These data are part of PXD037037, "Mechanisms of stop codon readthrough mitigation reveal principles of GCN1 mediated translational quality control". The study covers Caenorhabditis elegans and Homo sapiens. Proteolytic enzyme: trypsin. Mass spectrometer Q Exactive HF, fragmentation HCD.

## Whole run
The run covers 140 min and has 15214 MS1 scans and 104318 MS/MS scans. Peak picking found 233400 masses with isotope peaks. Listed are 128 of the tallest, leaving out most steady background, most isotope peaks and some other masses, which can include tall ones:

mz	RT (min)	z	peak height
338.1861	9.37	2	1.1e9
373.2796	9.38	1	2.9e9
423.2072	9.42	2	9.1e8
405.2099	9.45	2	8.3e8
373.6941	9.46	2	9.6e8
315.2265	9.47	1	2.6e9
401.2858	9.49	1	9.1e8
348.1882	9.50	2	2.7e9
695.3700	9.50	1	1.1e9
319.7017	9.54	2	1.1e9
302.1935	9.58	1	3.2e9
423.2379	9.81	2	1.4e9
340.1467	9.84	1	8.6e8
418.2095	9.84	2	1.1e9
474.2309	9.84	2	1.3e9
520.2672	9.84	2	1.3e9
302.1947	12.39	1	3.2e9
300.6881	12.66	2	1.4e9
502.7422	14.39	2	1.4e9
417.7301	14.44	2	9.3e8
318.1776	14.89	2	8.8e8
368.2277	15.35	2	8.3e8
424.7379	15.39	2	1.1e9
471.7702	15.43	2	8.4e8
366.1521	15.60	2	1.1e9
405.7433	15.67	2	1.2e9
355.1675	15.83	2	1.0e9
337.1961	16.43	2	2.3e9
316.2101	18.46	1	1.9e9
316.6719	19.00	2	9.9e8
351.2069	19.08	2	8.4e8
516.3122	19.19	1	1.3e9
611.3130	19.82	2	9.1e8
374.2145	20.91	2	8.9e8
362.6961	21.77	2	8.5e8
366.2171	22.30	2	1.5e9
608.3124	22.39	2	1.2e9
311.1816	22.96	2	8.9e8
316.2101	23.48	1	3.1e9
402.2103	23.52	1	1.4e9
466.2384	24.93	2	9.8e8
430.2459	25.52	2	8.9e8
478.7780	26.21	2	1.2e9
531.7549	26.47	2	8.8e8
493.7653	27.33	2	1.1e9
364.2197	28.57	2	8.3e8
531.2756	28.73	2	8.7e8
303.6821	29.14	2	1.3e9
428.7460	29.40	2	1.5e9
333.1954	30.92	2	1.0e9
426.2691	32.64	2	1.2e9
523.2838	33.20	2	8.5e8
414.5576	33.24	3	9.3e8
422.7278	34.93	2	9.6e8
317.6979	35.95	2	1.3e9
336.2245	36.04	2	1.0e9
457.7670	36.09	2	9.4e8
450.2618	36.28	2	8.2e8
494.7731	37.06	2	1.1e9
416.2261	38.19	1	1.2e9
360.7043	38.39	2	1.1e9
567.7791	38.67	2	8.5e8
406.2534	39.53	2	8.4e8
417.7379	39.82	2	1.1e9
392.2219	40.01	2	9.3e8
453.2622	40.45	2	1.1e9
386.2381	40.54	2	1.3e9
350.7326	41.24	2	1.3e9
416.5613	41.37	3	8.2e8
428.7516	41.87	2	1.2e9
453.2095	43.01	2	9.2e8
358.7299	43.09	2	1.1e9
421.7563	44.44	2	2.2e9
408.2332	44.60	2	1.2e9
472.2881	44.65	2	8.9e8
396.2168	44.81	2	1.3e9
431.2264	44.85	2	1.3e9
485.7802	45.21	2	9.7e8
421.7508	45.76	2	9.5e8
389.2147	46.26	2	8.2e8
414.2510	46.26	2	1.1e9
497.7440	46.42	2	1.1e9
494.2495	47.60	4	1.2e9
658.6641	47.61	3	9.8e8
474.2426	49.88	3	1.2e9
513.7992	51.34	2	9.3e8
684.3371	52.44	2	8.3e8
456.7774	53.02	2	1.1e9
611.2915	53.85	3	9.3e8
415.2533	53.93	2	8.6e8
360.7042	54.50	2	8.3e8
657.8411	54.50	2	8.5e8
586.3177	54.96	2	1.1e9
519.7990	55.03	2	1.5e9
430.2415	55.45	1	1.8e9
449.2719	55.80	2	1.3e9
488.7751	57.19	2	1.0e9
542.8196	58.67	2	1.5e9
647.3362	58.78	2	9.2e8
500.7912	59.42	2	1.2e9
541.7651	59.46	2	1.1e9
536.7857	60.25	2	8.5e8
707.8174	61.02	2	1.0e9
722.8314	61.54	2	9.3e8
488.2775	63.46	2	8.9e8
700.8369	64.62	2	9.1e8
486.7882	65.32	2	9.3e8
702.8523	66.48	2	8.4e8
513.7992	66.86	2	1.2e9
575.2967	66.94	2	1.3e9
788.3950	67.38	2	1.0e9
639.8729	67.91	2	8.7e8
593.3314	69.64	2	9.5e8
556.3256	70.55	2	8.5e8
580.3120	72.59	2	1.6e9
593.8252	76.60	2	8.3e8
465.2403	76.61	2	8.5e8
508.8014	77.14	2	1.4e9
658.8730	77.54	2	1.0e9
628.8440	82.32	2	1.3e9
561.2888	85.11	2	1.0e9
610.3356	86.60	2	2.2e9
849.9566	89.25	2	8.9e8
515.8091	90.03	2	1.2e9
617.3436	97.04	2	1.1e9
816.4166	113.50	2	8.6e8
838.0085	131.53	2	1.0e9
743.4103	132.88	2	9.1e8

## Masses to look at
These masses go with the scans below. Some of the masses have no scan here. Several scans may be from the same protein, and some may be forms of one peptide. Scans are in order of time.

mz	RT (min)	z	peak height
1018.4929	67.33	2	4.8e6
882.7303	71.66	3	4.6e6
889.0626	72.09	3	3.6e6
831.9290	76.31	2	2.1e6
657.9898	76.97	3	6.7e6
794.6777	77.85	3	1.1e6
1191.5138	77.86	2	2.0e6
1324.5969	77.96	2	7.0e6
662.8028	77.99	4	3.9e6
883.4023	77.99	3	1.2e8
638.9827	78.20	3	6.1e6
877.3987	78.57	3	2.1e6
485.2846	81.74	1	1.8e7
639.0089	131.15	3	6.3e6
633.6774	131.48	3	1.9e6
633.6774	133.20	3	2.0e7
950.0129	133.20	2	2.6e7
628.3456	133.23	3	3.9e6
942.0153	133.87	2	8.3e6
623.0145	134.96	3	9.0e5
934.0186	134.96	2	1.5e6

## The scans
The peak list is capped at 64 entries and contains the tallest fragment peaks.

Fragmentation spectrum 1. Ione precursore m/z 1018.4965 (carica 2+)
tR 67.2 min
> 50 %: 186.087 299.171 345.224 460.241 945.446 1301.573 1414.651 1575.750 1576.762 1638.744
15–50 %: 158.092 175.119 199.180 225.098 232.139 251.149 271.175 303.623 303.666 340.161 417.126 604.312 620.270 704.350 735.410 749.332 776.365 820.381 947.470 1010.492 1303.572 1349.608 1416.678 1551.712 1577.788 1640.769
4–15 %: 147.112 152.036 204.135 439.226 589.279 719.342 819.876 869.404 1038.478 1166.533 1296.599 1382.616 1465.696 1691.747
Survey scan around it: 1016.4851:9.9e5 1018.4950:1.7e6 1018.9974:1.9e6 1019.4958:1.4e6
Peak annotations: 158.092 (a_2+), 175.119 (y_1+), 186.087 (b_2+), 225.098 (SH internal), 232.139 (y_2+), 251.149 (HL internal), 271.175 (a_3+), 299.171 (b_3+), 345.224 (y_3+), 604.312 (b_6-H2O+), 735.410 (b_7+), 776.365 (y_14++), 819.876 (y_15++), 869.404 (y_16++), 945.446 (y_8+), 1301.573 (y_12+), 1414.651 (y_13+), 1551.712 (y_14+), 1638.744 (y_15+), 1691.747 (b_16+)
Rank 1: NALVSHLD[Dehydrated]GTTPVC[Carbamidomethyl]EDIGR [70%] / NALVSHLDGTT[Dehydrated]PVC[Carbamidomethyl]EDIGR [10%] / NALVSHLDGT[Dehydrated]TPVC[Carbamidomethyl]EDIGR [10%]
Source protein: Cytochrome b-c1 complex subunit 1, mitochondrial (UQCRC1, P31930, Homo sapiens)

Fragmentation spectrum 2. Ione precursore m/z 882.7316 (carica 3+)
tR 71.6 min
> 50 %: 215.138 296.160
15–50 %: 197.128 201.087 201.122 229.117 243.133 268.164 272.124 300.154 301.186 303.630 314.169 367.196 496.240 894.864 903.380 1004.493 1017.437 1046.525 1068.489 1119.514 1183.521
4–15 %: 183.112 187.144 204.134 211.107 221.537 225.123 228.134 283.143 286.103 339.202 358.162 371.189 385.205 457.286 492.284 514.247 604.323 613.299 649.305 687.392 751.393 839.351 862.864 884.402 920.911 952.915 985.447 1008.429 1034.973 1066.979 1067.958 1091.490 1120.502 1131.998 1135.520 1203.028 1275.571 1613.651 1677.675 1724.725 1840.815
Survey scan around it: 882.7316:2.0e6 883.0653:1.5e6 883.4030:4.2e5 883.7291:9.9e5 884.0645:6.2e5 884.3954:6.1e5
Peak annotations: 201.087 (AE internal), 201.122 (EV-CO internal), 204.134 (y_2+), 211.107 (EV-H2O internal), 215.138 (a_2+), 225.123 (b_2-H2O+), 228.134 (VQ internal), 229.117 (EV internal), 243.133 (b_2+), 272.124 (AAE internal), 296.160 (b_3-H2O+), 300.154 (AEV internal), 301.186 (y_3+), 314.169 (b_3+), 358.162 (EVE internal), 367.196 (b_4-H2O+), 371.189 (AAEV internal), 385.205 (b_4+), 457.286 (y_4+), 496.240 (b_5-H2O+), 514.247 (b_5+), 604.323 (y_5+), 687.392 (y_6-CH4SO+), 751.393 (y_6+), 839.351 (y_15++), 894.864 (y_16-NH3++), 903.380 (y_16++), 920.911 (y_17-CH4SO++), 952.915 (y_17++), 1004.493 (y_9-CH4SO+), 1008.429 (y_18-H2O++), 1017.437 (y_18++), 1034.973 (y_19-CH4SO++), 1066.979 (y_19++), 1068.489 (y_9+), 1119.514 (y_10-CH4SO+), 1183.521 (y_10+), 1677.675 (y_15+), 1840.815 (y_17-CH4SO+)
Rank 1: ELAAEVEVQD[Dehydrated]GPNEDGEMFM[Oxidation]RPGK [75%] / ELAAEVEVQDGPNE[Dehydrated]DGEMFM[Oxidation]RPGK [10%]
Source protein: Cytochrome c1, heme protein, mitochondrial (CYC1, P08574, Homo sapiens)

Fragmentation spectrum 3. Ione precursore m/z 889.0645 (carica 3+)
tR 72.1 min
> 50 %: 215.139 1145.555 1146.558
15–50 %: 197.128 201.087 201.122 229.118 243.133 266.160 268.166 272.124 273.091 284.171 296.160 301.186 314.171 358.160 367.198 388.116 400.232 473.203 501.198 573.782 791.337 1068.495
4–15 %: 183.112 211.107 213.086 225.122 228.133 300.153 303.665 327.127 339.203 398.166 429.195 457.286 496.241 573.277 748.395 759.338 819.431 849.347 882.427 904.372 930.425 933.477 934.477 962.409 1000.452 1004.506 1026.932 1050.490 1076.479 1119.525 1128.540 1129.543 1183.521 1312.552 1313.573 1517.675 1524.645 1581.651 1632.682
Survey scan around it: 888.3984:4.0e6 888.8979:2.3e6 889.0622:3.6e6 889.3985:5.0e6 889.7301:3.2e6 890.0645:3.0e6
Peak annotations: 215.139 (a_2+), 225.122 (b_2-H2O+), 243.133 (b_2+), 272.124 (AAE internal), 296.160 (b_3-H2O+), 300.153 (AEV internal), 301.186 (y_3+), 314.171 (b_3+), 358.160 (EVE internal), 367.198 (b_4-H2O+), 398.166 (QDGP internal), 429.195 (AEVE internal), 457.286 (y_4+), 496.241 (b_5-H2O+), 759.338 (y_14-CH4SO++), 791.337 (y_14++), 882.427 (y_7+), 904.372 (y_16-NH3++), 962.409 (y_17++), 1026.932 (y_18++), 1050.490 (y_9-H2O+), 1068.495 (y_9+), 1076.479 (y_19++), 1119.525 (y_10-CH4SO+), 1183.521 (y_10+), 1312.552 (y_11+), 1517.675 (y_14-CH4SO+), 1524.645 (y_13+), 1581.651 (y_14+), 1632.682 (y_15-CH4SO+)
Rank 1: ELAAEVEVQDGPN[Deamidated]EDGEM[Oxidation]FMRPGK [50%] / ELAAEVEVQDGPN[Deamidated]EDGEMFM[Oxidation]RPGK [50%]
Source protein: Cytochrome c1, heme protein, mitochondrial (CYC1, P08574, Homo sapiens)

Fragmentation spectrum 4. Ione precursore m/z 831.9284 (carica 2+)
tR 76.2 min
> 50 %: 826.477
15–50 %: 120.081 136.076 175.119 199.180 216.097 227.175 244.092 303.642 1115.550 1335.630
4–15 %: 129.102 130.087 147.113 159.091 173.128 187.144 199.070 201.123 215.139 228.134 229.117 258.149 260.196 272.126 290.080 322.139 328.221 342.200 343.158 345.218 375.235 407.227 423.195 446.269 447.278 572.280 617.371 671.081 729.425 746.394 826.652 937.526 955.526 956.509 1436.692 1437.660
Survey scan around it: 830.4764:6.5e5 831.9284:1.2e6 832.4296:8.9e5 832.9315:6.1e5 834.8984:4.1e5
Peak annotations: 136.076 (Y immonium), 173.128 (SL-CO internal), 175.119 (y_1+), 187.144 (LT-CO internal), 199.180 (a_2+), 201.123 (SL internal), 215.139 (LT internal), 227.175 (b_2+), 290.080 (C[Carbamidomethyl]E internal), 322.139 (TGY internal), 328.221 (b_3+), 375.235 (y_3+), 729.425 (y_7+), 826.477 (y_8+), 955.526 (y_9+), 1115.550 (y_10+), 1335.630 (y_12+), 1436.692 (y_13+)
Rank 1: LLTGYC[Carbamidomethyl]EPPTGVSLR [99%]
Source protein: Cytochrome c1, heme protein, mitochondrial (CYC1, P08574, Homo sapiens)

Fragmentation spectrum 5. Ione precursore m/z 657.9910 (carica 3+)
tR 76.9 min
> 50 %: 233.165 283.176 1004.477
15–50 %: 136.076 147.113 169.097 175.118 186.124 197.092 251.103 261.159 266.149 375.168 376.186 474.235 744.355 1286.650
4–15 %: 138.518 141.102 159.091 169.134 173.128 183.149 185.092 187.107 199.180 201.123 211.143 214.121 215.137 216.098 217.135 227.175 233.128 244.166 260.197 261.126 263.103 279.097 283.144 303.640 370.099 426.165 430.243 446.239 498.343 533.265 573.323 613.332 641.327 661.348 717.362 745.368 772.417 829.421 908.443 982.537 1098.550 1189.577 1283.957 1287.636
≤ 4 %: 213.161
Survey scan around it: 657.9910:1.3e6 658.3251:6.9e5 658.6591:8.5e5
Peak annotations: 136.076 (Y immonium), 175.118 (y_1+), 233.165 (a_2+), 251.103 (DY-CO internal), 261.159 (b_2+), 263.103 (FD internal), 279.097 (DY internal), 283.176 (PK[Carbamidomethyl] internal), 375.168 (YPN internal), 376.186 (b_3+), 426.165 (FDY internal), 430.243 (FPK[Carbamidomethyl] internal), 446.239 (y_4+), 533.265 (y_5+), 717.362 (y_12++), 744.355 (y_7+), 1004.477 (y_9+), 1189.577 (y_10+), 1286.650 (y_11+)
Rank 1: LFDYFPK[Carbamidomethyl]PYPNSEAAR [90%]
Source protein: Cytochrome c1, heme protein, mitochondrial (CYC1, P08574, Homo sapiens)

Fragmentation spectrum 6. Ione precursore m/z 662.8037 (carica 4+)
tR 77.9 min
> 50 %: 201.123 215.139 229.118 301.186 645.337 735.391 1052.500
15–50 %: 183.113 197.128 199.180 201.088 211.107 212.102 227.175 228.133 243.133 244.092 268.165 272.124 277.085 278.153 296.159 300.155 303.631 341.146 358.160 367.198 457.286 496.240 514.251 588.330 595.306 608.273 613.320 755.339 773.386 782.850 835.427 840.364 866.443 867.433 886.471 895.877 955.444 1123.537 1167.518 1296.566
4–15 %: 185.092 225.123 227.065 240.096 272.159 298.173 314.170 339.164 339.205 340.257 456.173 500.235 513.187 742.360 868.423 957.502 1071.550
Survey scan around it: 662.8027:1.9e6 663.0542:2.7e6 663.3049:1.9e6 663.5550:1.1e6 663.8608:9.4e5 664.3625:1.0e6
Peak annotations: 201.088 (AE internal), 201.123 (EV-CO internal), 211.107 (EV-H2O internal), 212.102 (PN internal), 215.139 (a_2+), 225.123 (b_2-H2O+), 228.133 (VQ internal), 229.118 (EV internal), 243.133 (b_2+), 244.092 (QD internal), 272.124 (AAE internal), 296.159 (b_3-H2O+), 300.155 (AEV internal), 301.186 (y_3+), 314.170 (b_3+), 341.146 (PNE internal), 358.160 (EVE internal), 367.198 (b_4-H2O+), 456.173 (PNED internal), 457.286 (y_4+), 496.240 (b_5-H2O+), 514.251 (b_5+), 588.330 (y_5+), 595.306 (b_6-H2O+), 613.320 (b_6+), 735.391 (y_6+), 742.360 (b_7+), 755.339 (y_20+++), 782.850 (y_14++), 840.364 (y_15++), 866.443 (y_7+), 895.877 (y_16-NH3++), 1052.500 (y_9+), 1123.537 (b_11-H2O+), 1167.518 (y_10+), 1296.566 (y_11+)
Rank 1: ELAAEVEVQDGPNEDGEMFMRPGK [99%]
Source protein: Cytochrome c1, heme protein, mitochondrial (CYC1, P08574, Homo sapiens)

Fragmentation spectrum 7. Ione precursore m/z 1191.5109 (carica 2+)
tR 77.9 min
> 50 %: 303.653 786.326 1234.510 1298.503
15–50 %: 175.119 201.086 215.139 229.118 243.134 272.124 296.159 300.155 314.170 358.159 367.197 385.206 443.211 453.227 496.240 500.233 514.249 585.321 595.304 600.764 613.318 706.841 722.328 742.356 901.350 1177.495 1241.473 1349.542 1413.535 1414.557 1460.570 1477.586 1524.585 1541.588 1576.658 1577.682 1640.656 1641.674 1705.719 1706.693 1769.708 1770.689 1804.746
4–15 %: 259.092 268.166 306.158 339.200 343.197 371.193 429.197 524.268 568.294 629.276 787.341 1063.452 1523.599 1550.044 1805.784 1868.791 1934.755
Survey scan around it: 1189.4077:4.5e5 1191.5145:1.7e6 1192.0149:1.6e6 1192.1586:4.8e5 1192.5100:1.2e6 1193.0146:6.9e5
Compared with scan 6, this peptide measures about 266.18 Da lighter. Shared peaks include that scan's b_2+, b_3+, b_5+, b_6+ and b_7+. Moved by the same mass: that scan's y_9+ to 786.326 (y_6+ here), y_10+ to 901.350 (y_7+ here).
Peak annotations: 175.119 (y_1+), 201.086 (AE internal), 215.139 (a_2+), 229.118 (EV internal), 243.134 (b_2+), 272.124 (AAE internal), 296.159 (b_3-H2O+), 300.155 (AEV internal), 306.158 (y_2+), 314.170 (b_3+), 358.159 (EVE internal), 367.197 (b_4-H2O+), 371.193 (AAEV internal), 385.206 (b_4+), 429.197 (AEVE internal), 453.227 (y_3+), 496.240 (b_5-H2O+), 514.249 (b_5+), 585.321 (a_6+), 595.304 (b_6-H2O+), 613.318 (b_6+), 722.328 (y_6-CH4SO+), 742.356 (b_7+), 786.326 (y_6+), 901.350 (y_7+), 1177.495 (y_10-CH4SO+), 1234.510 (y_11-CH4SO+), 1241.473 (y_10+), 1298.503 (y_11+), 1349.542 (y_12-CH4SO+), 1413.535 (y_12+), 1477.586 (y_13-CH4SO+), 1523.599 (y_13-H2O+), 1524.585 (y_13-NH3+), 1541.588 (y_13+), 1576.658 (y_14-CH4SO+), 1640.656 (y_14+), 1769.708 (y_15+), 1868.791 (y_16+)
Rank 1: ELAAEVEVQDGPNEDGEM[Oxidation]FMR [99%]
Source protein: Cytochrome c1, heme protein, mitochondrial (CYC1, P08574, Homo sapiens)

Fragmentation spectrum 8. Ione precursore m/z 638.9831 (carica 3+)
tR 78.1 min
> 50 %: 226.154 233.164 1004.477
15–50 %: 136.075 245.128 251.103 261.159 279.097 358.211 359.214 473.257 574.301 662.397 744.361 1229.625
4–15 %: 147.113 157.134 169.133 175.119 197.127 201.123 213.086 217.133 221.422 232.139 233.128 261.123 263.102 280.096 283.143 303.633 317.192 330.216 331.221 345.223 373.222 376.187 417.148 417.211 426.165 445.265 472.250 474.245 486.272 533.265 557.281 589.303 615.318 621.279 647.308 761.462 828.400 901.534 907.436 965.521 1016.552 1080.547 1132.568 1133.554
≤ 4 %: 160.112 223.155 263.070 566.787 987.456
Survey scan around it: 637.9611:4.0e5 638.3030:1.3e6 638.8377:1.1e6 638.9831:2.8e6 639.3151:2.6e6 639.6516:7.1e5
Against scan 5, this peptide measures about 57.02 Da lighter. Shared peaks include that scan's b_2+, b_3+, y_1+, y_5+, y_7+ and y_9+. Moved by the same mass: that scan's y_10+ to 1132.568, y_11+ to 1229.625.
Peak annotations: 136.075 (Y immonium), 175.119 (y_1+), 217.133 (FP-CO internal), 226.154 (PK internal), 233.128 (PY-CO internal), 233.164 (a_2+), 245.128 (FP internal), 251.103 (DY-CO internal), 261.123 (PY internal), 261.159 (b_2+), 263.102 (FD internal), 279.097 (DY internal), 317.192 (y_3+), 373.222 (FPK internal), 376.187 (b_3+), 426.165 (FDY internal), 486.272 (PKPY internal), 533.265 (y_5+), 566.787 (y_10++), 615.318 (y_11++), 647.308 (y_6+), 744.361 (y_7+), 907.436 (y_8+), 987.456 (y_9-NH3+), 1004.477 (y_9+), 1132.568 (y_10+), 1229.625 (y_11+)
Rank 1: LFDYFPKPYPNSEAAR [99%]
Source protein: Cytochrome c1, heme protein, mitochondrial (CYC1, P08574, Homo sapiens)

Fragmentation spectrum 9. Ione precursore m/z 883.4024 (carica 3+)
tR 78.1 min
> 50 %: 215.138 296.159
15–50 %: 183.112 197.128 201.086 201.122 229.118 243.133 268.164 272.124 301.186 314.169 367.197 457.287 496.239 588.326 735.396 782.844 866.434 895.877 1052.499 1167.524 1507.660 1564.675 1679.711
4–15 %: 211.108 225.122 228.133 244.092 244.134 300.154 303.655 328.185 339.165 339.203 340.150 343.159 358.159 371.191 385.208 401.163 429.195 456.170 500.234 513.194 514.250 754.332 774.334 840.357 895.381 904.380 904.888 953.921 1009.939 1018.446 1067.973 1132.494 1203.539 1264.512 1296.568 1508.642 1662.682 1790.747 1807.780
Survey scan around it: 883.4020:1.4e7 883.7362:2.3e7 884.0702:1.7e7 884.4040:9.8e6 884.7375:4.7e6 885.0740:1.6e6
Same neutral mass as scan 6, at another charge and at about the same time. Shared peaks include that scan's y_5+, y_6+, y_7+, y_9+, y_10+, y_11+, y_14++ and y_15++.
Peak annotations: 201.086 (AE internal), 201.122 (EV-CO internal), 211.108 (EV-H2O internal), 215.138 (a_2+), 225.122 (b_2-H2O+), 228.133 (VQ internal), 229.118 (EV internal), 243.133 (b_2+), 244.092 (QD internal), 272.124 (AAE internal), 296.159 (b_3-H2O+), 300.154 (AEV internal), 301.186 (y_3+), 314.169 (b_3+), 328.185 (VEV internal), 340.150 (EVE-H2O internal), 343.159 (VQD internal), 358.159 (EVE internal), 367.197 (b_4-H2O+), 371.191 (AAEV internal), 385.208 (b_4+), 429.195 (AEVE internal), 456.170 (PNED internal), 457.287 (y_4+), 496.239 (b_5-H2O+), 513.194 (PNEDG internal), 514.250 (b_5+), 588.326 (y_5+), 735.396 (y_6+), 754.332 (y_13++), 774.334 (y_14-NH3++), 782.844 (y_14++), 840.357 (y_15++), 866.434 (y_7+), 895.381 (y_16-H2O++), 895.877 (y_16-NH3++), 904.380 (y_16++), 904.888 (y_16++ M+1), 953.921 (y_17++), 1009.939 (y_18-NH3++), 1018.446 (y_18++), 1052.499 (y_9+), 1067.973 (y_19++), 1132.494 (y_20++), 1167.524 (y_10+), 1203.539 (y_22++), 1296.568 (y_11+), 1507.660 (y_13+), 1564.675 (y_14+), 1662.682 (y_15-NH3+), 1679.711 (y_15+), 1790.747 (y_16-NH3+), 1807.780 (y_16+)
Rank 1: ELAAEVEVQDGPNEDGEMFMRPGK [99%]
Source protein: Cytochrome c1, heme protein, mitochondrial (CYC1, P08574, Homo sapiens)

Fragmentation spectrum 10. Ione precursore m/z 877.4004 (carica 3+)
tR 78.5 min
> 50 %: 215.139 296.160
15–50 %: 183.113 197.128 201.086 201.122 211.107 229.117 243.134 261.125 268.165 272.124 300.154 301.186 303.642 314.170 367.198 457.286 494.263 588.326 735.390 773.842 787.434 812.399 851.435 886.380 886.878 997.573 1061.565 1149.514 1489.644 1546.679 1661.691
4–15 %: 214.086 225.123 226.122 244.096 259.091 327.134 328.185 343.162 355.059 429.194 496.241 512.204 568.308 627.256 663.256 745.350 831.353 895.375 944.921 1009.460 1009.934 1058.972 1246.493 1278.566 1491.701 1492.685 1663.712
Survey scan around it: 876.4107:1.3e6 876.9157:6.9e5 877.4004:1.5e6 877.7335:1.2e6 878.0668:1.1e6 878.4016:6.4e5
Compared with scan 9, the neutral mass is about 18.01 Da lighter. Recurring here: that scan's b_2+, b_3+, y_3+, y_4+, y_5+ and y_6+. Shifted by that mass, divided by the ion's charge: that scan's y_10+ to 1149.514, y_11+ to 1278.566, y_13+ to 1489.644, y_14+ to 1546.679, y_14++ to 773.842.
Peak annotations: 201.086 (AE internal), 201.122 (EV-CO internal), 211.107 (EV-H2O internal), 215.139 (a_2+), 225.123 (b_2-H2O+), 229.117 (EV internal), 243.134 (b_2+), 272.124 (AAE internal), 296.160 (b_3-H2O+), 300.154 (AEV internal), 301.186 (y_3+), 314.170 (b_3+), 328.185 (VEV internal), 343.162 (VQD internal), 367.198 (b_4-H2O+), 429.194 (AEVE internal), 457.286 (y_4+), 496.241 (b_5-H2O+), 588.326 (y_5+), 735.390 (y_6+), 773.842 (y_14++), 831.353 (y_15++), 886.380 (y_16-H2O++), 886.878 (y_16-NH3++), 895.375 (y_16++), 944.921 (y_17++), 1058.972 (y_19++), 1149.514 (y_10+), 1278.566 (y_11+), 1489.644 (y_13+), 1546.679 (y_14+), 1661.691 (y_15+)
Rank 1: ELAAEVEVQDGPNED[Dehydrated]GEMFMRPGK [75%] / ELAAEVEVQDGPNEDGE[Dehydrated]MFMRPGK [10%]
Source protein: Cytochrome c1, heme protein, mitochondrial (CYC1, P08574, Homo sapiens)

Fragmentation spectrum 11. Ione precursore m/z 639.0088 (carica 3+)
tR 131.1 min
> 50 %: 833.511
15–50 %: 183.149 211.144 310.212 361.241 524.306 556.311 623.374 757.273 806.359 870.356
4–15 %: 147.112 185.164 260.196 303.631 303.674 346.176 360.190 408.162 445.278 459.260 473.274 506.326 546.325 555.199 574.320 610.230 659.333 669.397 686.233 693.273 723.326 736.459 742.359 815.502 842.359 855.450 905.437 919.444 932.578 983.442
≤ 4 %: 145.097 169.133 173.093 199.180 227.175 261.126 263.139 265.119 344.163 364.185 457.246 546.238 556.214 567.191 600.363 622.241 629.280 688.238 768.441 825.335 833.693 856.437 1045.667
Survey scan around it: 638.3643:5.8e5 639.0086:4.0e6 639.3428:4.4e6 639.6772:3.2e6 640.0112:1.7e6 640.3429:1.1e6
Peak annotations: 147.112 (y_1+), 183.149 (PL-CO internal), 199.180 (LL-CO internal), 211.144 (PL internal), 227.175 (LL internal), 260.196 (y_2+), 263.139 (VY internal), 265.119 (YT internal), 303.674 (y_5-NH3++), 310.212 (LVP internal), 346.176 (VYT-H2O internal), 361.241 (y_3+), 364.185 (VYT internal), 408.162 (b_3+), 473.274 (PLVY internal), 524.306 (y_4+), 555.199 (b_4+), 574.320 (PLVYT internal), 622.241 (b_5-CH4SO+), 623.374 (y_5+), 686.233 (b_5+), 693.273 (b_6-CH4SO+), 736.459 (y_6+), 757.273 (b_6+), 806.359 (b_7-CH4SO+), 815.502 (y_7-H2O+), 833.511 (y_7+), 842.359 (a_7+), 870.356 (b_7+), 919.444 (b_8-CH4SO+), 932.578 (y_8+), 983.442 (b_8+), 1045.667 (y_9+)
Rank 1: MLM[Dioxidation]M[Oxidation]MALLVPLVYTIK [60%] / M[Dioxidation]LMM[Oxidation]MALLVPLVYTIK [25%]
Source protein: Cytochrome c1, heme protein, mitochondrial (CYC1, P08574, Homo sapiens)

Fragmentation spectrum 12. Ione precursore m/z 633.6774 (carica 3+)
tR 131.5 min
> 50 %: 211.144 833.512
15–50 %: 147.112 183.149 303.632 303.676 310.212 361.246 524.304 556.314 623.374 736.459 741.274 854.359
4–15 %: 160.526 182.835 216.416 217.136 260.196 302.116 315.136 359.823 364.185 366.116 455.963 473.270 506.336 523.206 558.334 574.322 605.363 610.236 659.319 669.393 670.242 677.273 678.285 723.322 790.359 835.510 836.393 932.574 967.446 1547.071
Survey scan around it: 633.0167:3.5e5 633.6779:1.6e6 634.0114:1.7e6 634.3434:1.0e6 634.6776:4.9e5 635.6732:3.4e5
Peak annotations: 147.112 (y_1+), 183.149 (PL-CO internal), 211.144 (PL internal), 217.136 (a_2+), 260.196 (y_2+), 303.676 (y_5-NH3++), 310.212 (LVP internal), 361.246 (y_3+), 364.185 (VYT internal), 366.116 (M[Oxidation]M[Oxidation]A internal), 523.206 (b_4+), 524.304 (y_4+), 574.322 (PLVYT internal), 605.363 (y_5-H2O+), 623.374 (y_5+), 670.242 (b_5+), 736.459 (y_6+), 741.274 (b_6+), 790.359 (b_7-CH4SO+), 833.512 (y_7+), 854.359 (b_7+), 932.574 (y_8+), 967.446 (b_8+)
Rank 1: MLMM[Oxidation]M[Oxidation]ALLVPLVYTIK [35%] / MLM[Oxidation]MM[Oxidation]ALLVPLVYTIK [35%] / M[Oxidation]LMMM[Oxidation]ALLVPLVYTIK [20%] / MLM[Oxidation]M[Oxidation]MALLVPLVYTIK [5%]
Source protein: Cytochrome c1, heme protein, mitochondrial (CYC1, P08574, Homo sapiens)

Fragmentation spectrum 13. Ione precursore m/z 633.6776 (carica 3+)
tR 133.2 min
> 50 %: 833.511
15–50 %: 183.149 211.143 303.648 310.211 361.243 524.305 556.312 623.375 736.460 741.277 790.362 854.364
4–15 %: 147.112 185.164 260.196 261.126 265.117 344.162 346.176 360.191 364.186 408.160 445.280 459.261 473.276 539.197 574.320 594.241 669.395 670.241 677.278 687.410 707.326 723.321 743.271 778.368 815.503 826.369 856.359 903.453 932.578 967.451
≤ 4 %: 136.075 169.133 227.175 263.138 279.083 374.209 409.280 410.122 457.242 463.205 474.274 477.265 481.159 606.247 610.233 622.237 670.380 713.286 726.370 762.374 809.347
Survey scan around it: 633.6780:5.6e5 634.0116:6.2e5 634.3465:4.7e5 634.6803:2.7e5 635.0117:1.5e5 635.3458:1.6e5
Peak annotations: 136.075 (Y immonium), 147.112 (y_1+), 183.149 (PL-CO internal), 211.143 (PL internal), 227.175 (LL internal), 260.196 (y_2+), 261.126 (b_2+), 263.138 (VY internal), 265.117 (YT internal), 279.083 (M[Oxidation]M internal), 310.211 (LVP internal), 344.162 (b_3-CH4SO+), 346.176 (VYT-H2O internal), 361.243 (y_3+), 364.186 (VYT internal), 408.160 (b_3+), 409.280 (VPLV internal), 410.122 (M[Oxidation]MM internal), 473.276 (PLVY internal), 481.159 (M[Oxidation]MMA internal), 524.305 (y_4+), 539.197 (b_4+), 574.320 (PLVYT internal), 606.247 (b_5-CH4SO+), 623.375 (y_5+), 670.241 (b_5+), 677.278 (b_6-CH4SO+), 687.410 (PLVYTI internal), 713.286 (a_6+), 736.460 (y_6+), 741.277 (b_6+), 790.362 (b_7-CH4SO+), 815.503 (y_7-H2O+), 826.369 (a_7+), 833.511 (y_7+), 854.364 (b_7+), 903.453 (b_8-CH4SO+), 932.578 (y_8+), 967.451 (b_8+)
Rank 1: M[Oxidation]LM[Oxidation]MMALLVPLVYTIK [95%]
Source protein: Cytochrome c1, heme protein, mitochondrial (CYC1, P08574, Homo sapiens)

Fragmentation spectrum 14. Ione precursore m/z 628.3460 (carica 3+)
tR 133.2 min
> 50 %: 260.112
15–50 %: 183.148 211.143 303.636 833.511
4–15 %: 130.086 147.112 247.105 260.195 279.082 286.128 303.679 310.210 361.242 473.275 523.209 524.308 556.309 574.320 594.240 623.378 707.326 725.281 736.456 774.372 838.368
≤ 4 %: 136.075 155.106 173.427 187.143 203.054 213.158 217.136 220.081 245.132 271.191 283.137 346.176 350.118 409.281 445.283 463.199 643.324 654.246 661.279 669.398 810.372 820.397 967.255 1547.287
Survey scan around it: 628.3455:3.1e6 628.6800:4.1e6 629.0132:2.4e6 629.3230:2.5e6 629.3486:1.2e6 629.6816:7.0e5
Relative to scan 13, this peptide measures about 15.99 Da lighter. Recurring here: that scan's y_1+, y_2+, y_3+, y_4+, y_5+, y_6+ and y_7+. Shifted by that mass: scan 13's b_2+ to 245.132, b_4+ to 523.209, b_5+ to 654.246, b_6+ to 725.281, b_7+ to 838.368.
Peak annotations: 130.086 (y_1-NH3+), 136.075 (Y immonium), 147.112 (y_1+), 217.136 (a_2+), 245.132 (b_2+), 260.195 (y_2+), 303.679 (y_5-NH3++), 310.210 (LVP internal), 350.118 (M[Oxidation]MA internal), 361.242 (y_3+), 409.281 (VPLV internal), 463.199 (M[Oxidation]MAL internal), 473.275 (PLVY internal), 523.209 (b_4+), 524.308 (y_4+), 574.320 (PLVYT internal), 623.378 (y_5+), 654.246 (b_5+), 725.281 (b_6+), 736.456 (y_6+), 774.372 (b_7-CH4SO+), 810.372 (a_7+), 833.511 (y_7+), 838.368 (b_7+)
Rank 1: MLMM[Oxidation]MALLVPLVYTIK [50%] / MLM[Oxidation]MMALLVPLVYTIK [40%]
Source protein: Cytochrome c1, heme protein, mitochondrial (CYC1, P08574, Homo sapiens)

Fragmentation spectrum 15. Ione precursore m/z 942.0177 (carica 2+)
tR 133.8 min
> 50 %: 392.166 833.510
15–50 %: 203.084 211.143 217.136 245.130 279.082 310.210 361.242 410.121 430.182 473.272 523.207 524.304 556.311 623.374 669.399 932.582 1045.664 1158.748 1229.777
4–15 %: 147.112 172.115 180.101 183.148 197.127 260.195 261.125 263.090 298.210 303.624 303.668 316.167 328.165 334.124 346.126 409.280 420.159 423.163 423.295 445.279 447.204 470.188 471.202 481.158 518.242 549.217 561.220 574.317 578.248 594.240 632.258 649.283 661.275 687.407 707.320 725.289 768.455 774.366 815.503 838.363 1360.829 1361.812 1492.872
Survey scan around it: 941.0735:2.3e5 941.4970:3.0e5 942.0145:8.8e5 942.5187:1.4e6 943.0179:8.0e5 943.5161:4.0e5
Compared with scan 13, the neutral mass is about 15.99 Da lighter. The peaks in common include scan 13's y_1+, y_2+, y_3+, y_4+, y_5+, y_7+ and y_8+. Moved by the same mass: scan 13's b_2+ to 245.130, b_3+ to 392.166, b_4+ to 523.207, b_6+ to 725.289, b_7+ to 838.363.
Peak annotations: 147.112 (y_1+), 183.148 (PL-CO internal), 197.127 (VP internal), 203.084 (MA internal), 211.143 (PL internal), 217.136 (a_2+), 245.130 (b_2+), 260.195 (y_2+), 261.125 (LM[Oxidation] internal), 263.090 (MM internal), 279.082 (M[Oxidation]M internal), 298.210 (ALL internal), 310.210 (LVP internal), 316.167 (MAL internal), 328.165 (b_3-CH4SO+), 334.124 (MMA internal), 361.242 (y_3+), 392.166 (b_3+), 409.280 (VPLV internal), 410.121 (M[Oxidation]MM internal), 423.295 (LLVP internal), 473.272 (PLVY internal), 481.158 (M[Oxidation]MMA internal), 523.207 (b_4+), 524.304 (y_4+), 623.374 (y_5+), 687.407 (PLVYTI internal), 725.289 (b_6+), 774.366 (b_7-CH4SO+), 815.503 (y_7-H2O+), 833.510 (y_7+), 838.363 (b_7+), 932.582 (y_8+), 1045.664 (y_9+), 1158.748 (y_10+), 1229.777 (y_11+), 1360.829 (y_12+)
Rank 1: MLM[Oxidation]MMALLVPLVYTIK [75%] / M[Oxidation]LMMMALLVPLVYTIK [20%]
Source protein: Cytochrome c1, heme protein, mitochondrial (CYC1, P08574, Homo sapiens)

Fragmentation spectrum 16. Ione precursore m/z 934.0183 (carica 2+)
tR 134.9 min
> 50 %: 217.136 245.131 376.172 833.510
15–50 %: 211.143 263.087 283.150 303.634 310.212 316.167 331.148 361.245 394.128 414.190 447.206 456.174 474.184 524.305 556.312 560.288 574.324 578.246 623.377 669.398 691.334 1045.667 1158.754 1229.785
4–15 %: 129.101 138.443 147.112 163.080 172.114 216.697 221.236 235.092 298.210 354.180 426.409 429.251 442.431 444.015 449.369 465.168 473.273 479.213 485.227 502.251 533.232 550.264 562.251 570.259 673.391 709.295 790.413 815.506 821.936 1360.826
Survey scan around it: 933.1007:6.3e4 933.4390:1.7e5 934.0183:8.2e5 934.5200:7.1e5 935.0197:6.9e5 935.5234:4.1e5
Against scan 13, the neutral mass is about 31.99 Da lighter. The peaks in common include that scan's y_1+, y_3+, y_4+, y_5+ and y_7+. Shifted by that mass: that scan's b_3+ to 376.172, b_6+ to 709.295.
Peak annotations: 129.101 (y_1-H2O+), 147.112 (y_1+), 211.143 (PL internal), 217.136 (a_2+), 235.092 (MM-CO internal), 245.131 (b_2+), 263.087 (MM internal), 298.210 (ALL internal), 310.212 (LVP internal), 316.167 (MAL internal), 361.245 (y_3+), 376.172 (b_3+), 394.128 (MMM internal), 429.251 (MALL internal), 447.206 (MMAL internal), 465.168 (MMMA internal), 473.273 (PLVY internal), 524.305 (y_4+), 574.324 (PLVYT internal), 623.377 (y_5+), 709.295 (b_6+), 815.506 (y_7-H2O+), 833.510 (y_7+), 1045.667 (y_9+), 1158.754 (y_10+), 1229.785 (y_11+), 1360.826 (y_12+)
Rank 1: MLMMMALLVPLVYTIK [99%]
Source protein: Cytochrome c1, heme protein, mitochondrial (CYC1, P08574, Homo sapiens)

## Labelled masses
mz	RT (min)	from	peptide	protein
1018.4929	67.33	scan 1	NALVSHLD[Dehydrated]GTTPVC[Carbamidomethyl]EDIGR (site uncertain)	UQCRC1
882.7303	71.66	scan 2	ELAAEVEVQD[Dehydrated]GPNEDGEMFM[Oxidation]RPGK (site uncertain)	CYC1
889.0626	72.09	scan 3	ELAAEVEVQDGPN[Deamidated]EDGEM[Oxidation]FMRPGK (site uncertain)	CYC1
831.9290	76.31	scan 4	LLTGYC[Carbamidomethyl]EPPTGVSLR	CYC1
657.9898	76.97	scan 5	LFDYFPK[Carbamidomethyl]PYPNSEAAR	CYC1
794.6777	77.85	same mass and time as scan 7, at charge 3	ELAAEVEVQDGPNEDGEM[Oxidation]FMR	CYC1
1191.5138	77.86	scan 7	ELAAEVEVQDGPNEDGEM[Oxidation]FMR	CYC1
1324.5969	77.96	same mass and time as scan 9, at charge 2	ELAAEVEVQDGPNEDGEMFMRPGK	CYC1
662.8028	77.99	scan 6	ELAAEVEVQDGPNEDGEMFMRPGK	CYC1
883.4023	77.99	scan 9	ELAAEVEVQDGPNEDGEMFMRPGK	CYC1
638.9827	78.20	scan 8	LFDYFPKPYPNSEAAR	CYC1
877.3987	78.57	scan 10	ELAAEVEVQDGPNED[Dehydrated]GEMFMRPGK (site uncertain)	CYC1
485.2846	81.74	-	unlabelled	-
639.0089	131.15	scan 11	MLM[Dioxidation]M[Oxidation]MALLVPLVYTIK (site uncertain)	CYC1
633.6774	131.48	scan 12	MLMM[Oxidation]M[Oxidation]ALLVPLVYTIK (site uncertain)	CYC1
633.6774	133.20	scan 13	M[Oxidation]LM[Oxidation]MMALLVPLVYTIK	CYC1
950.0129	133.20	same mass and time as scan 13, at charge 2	M[Oxidation]LM[Oxidation]MMALLVPLVYTIK	CYC1
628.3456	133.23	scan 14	MLMM[Oxidation]MALLVPLVYTIK (site uncertain)	CYC1
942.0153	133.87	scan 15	MLM[Oxidation]MMALLVPLVYTIK (site uncertain)	CYC1
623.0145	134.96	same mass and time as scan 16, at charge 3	MLMMMALLVPLVYTIK	CYC1
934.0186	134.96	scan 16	MLMMMALLVPLVYTIK	CYC1

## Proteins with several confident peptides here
- Scans 2, 3, 4, 5, 6, 7, 8, 9, 10, 11, 12, 13, 14, 15 and 16: 5 peptides of Cytochrome c1, heme protein, mitochondrial (CYC1, P08574, Homo sapiens). These scans cover residues 147-186, 214-228 and 292-307 of its 325 residues.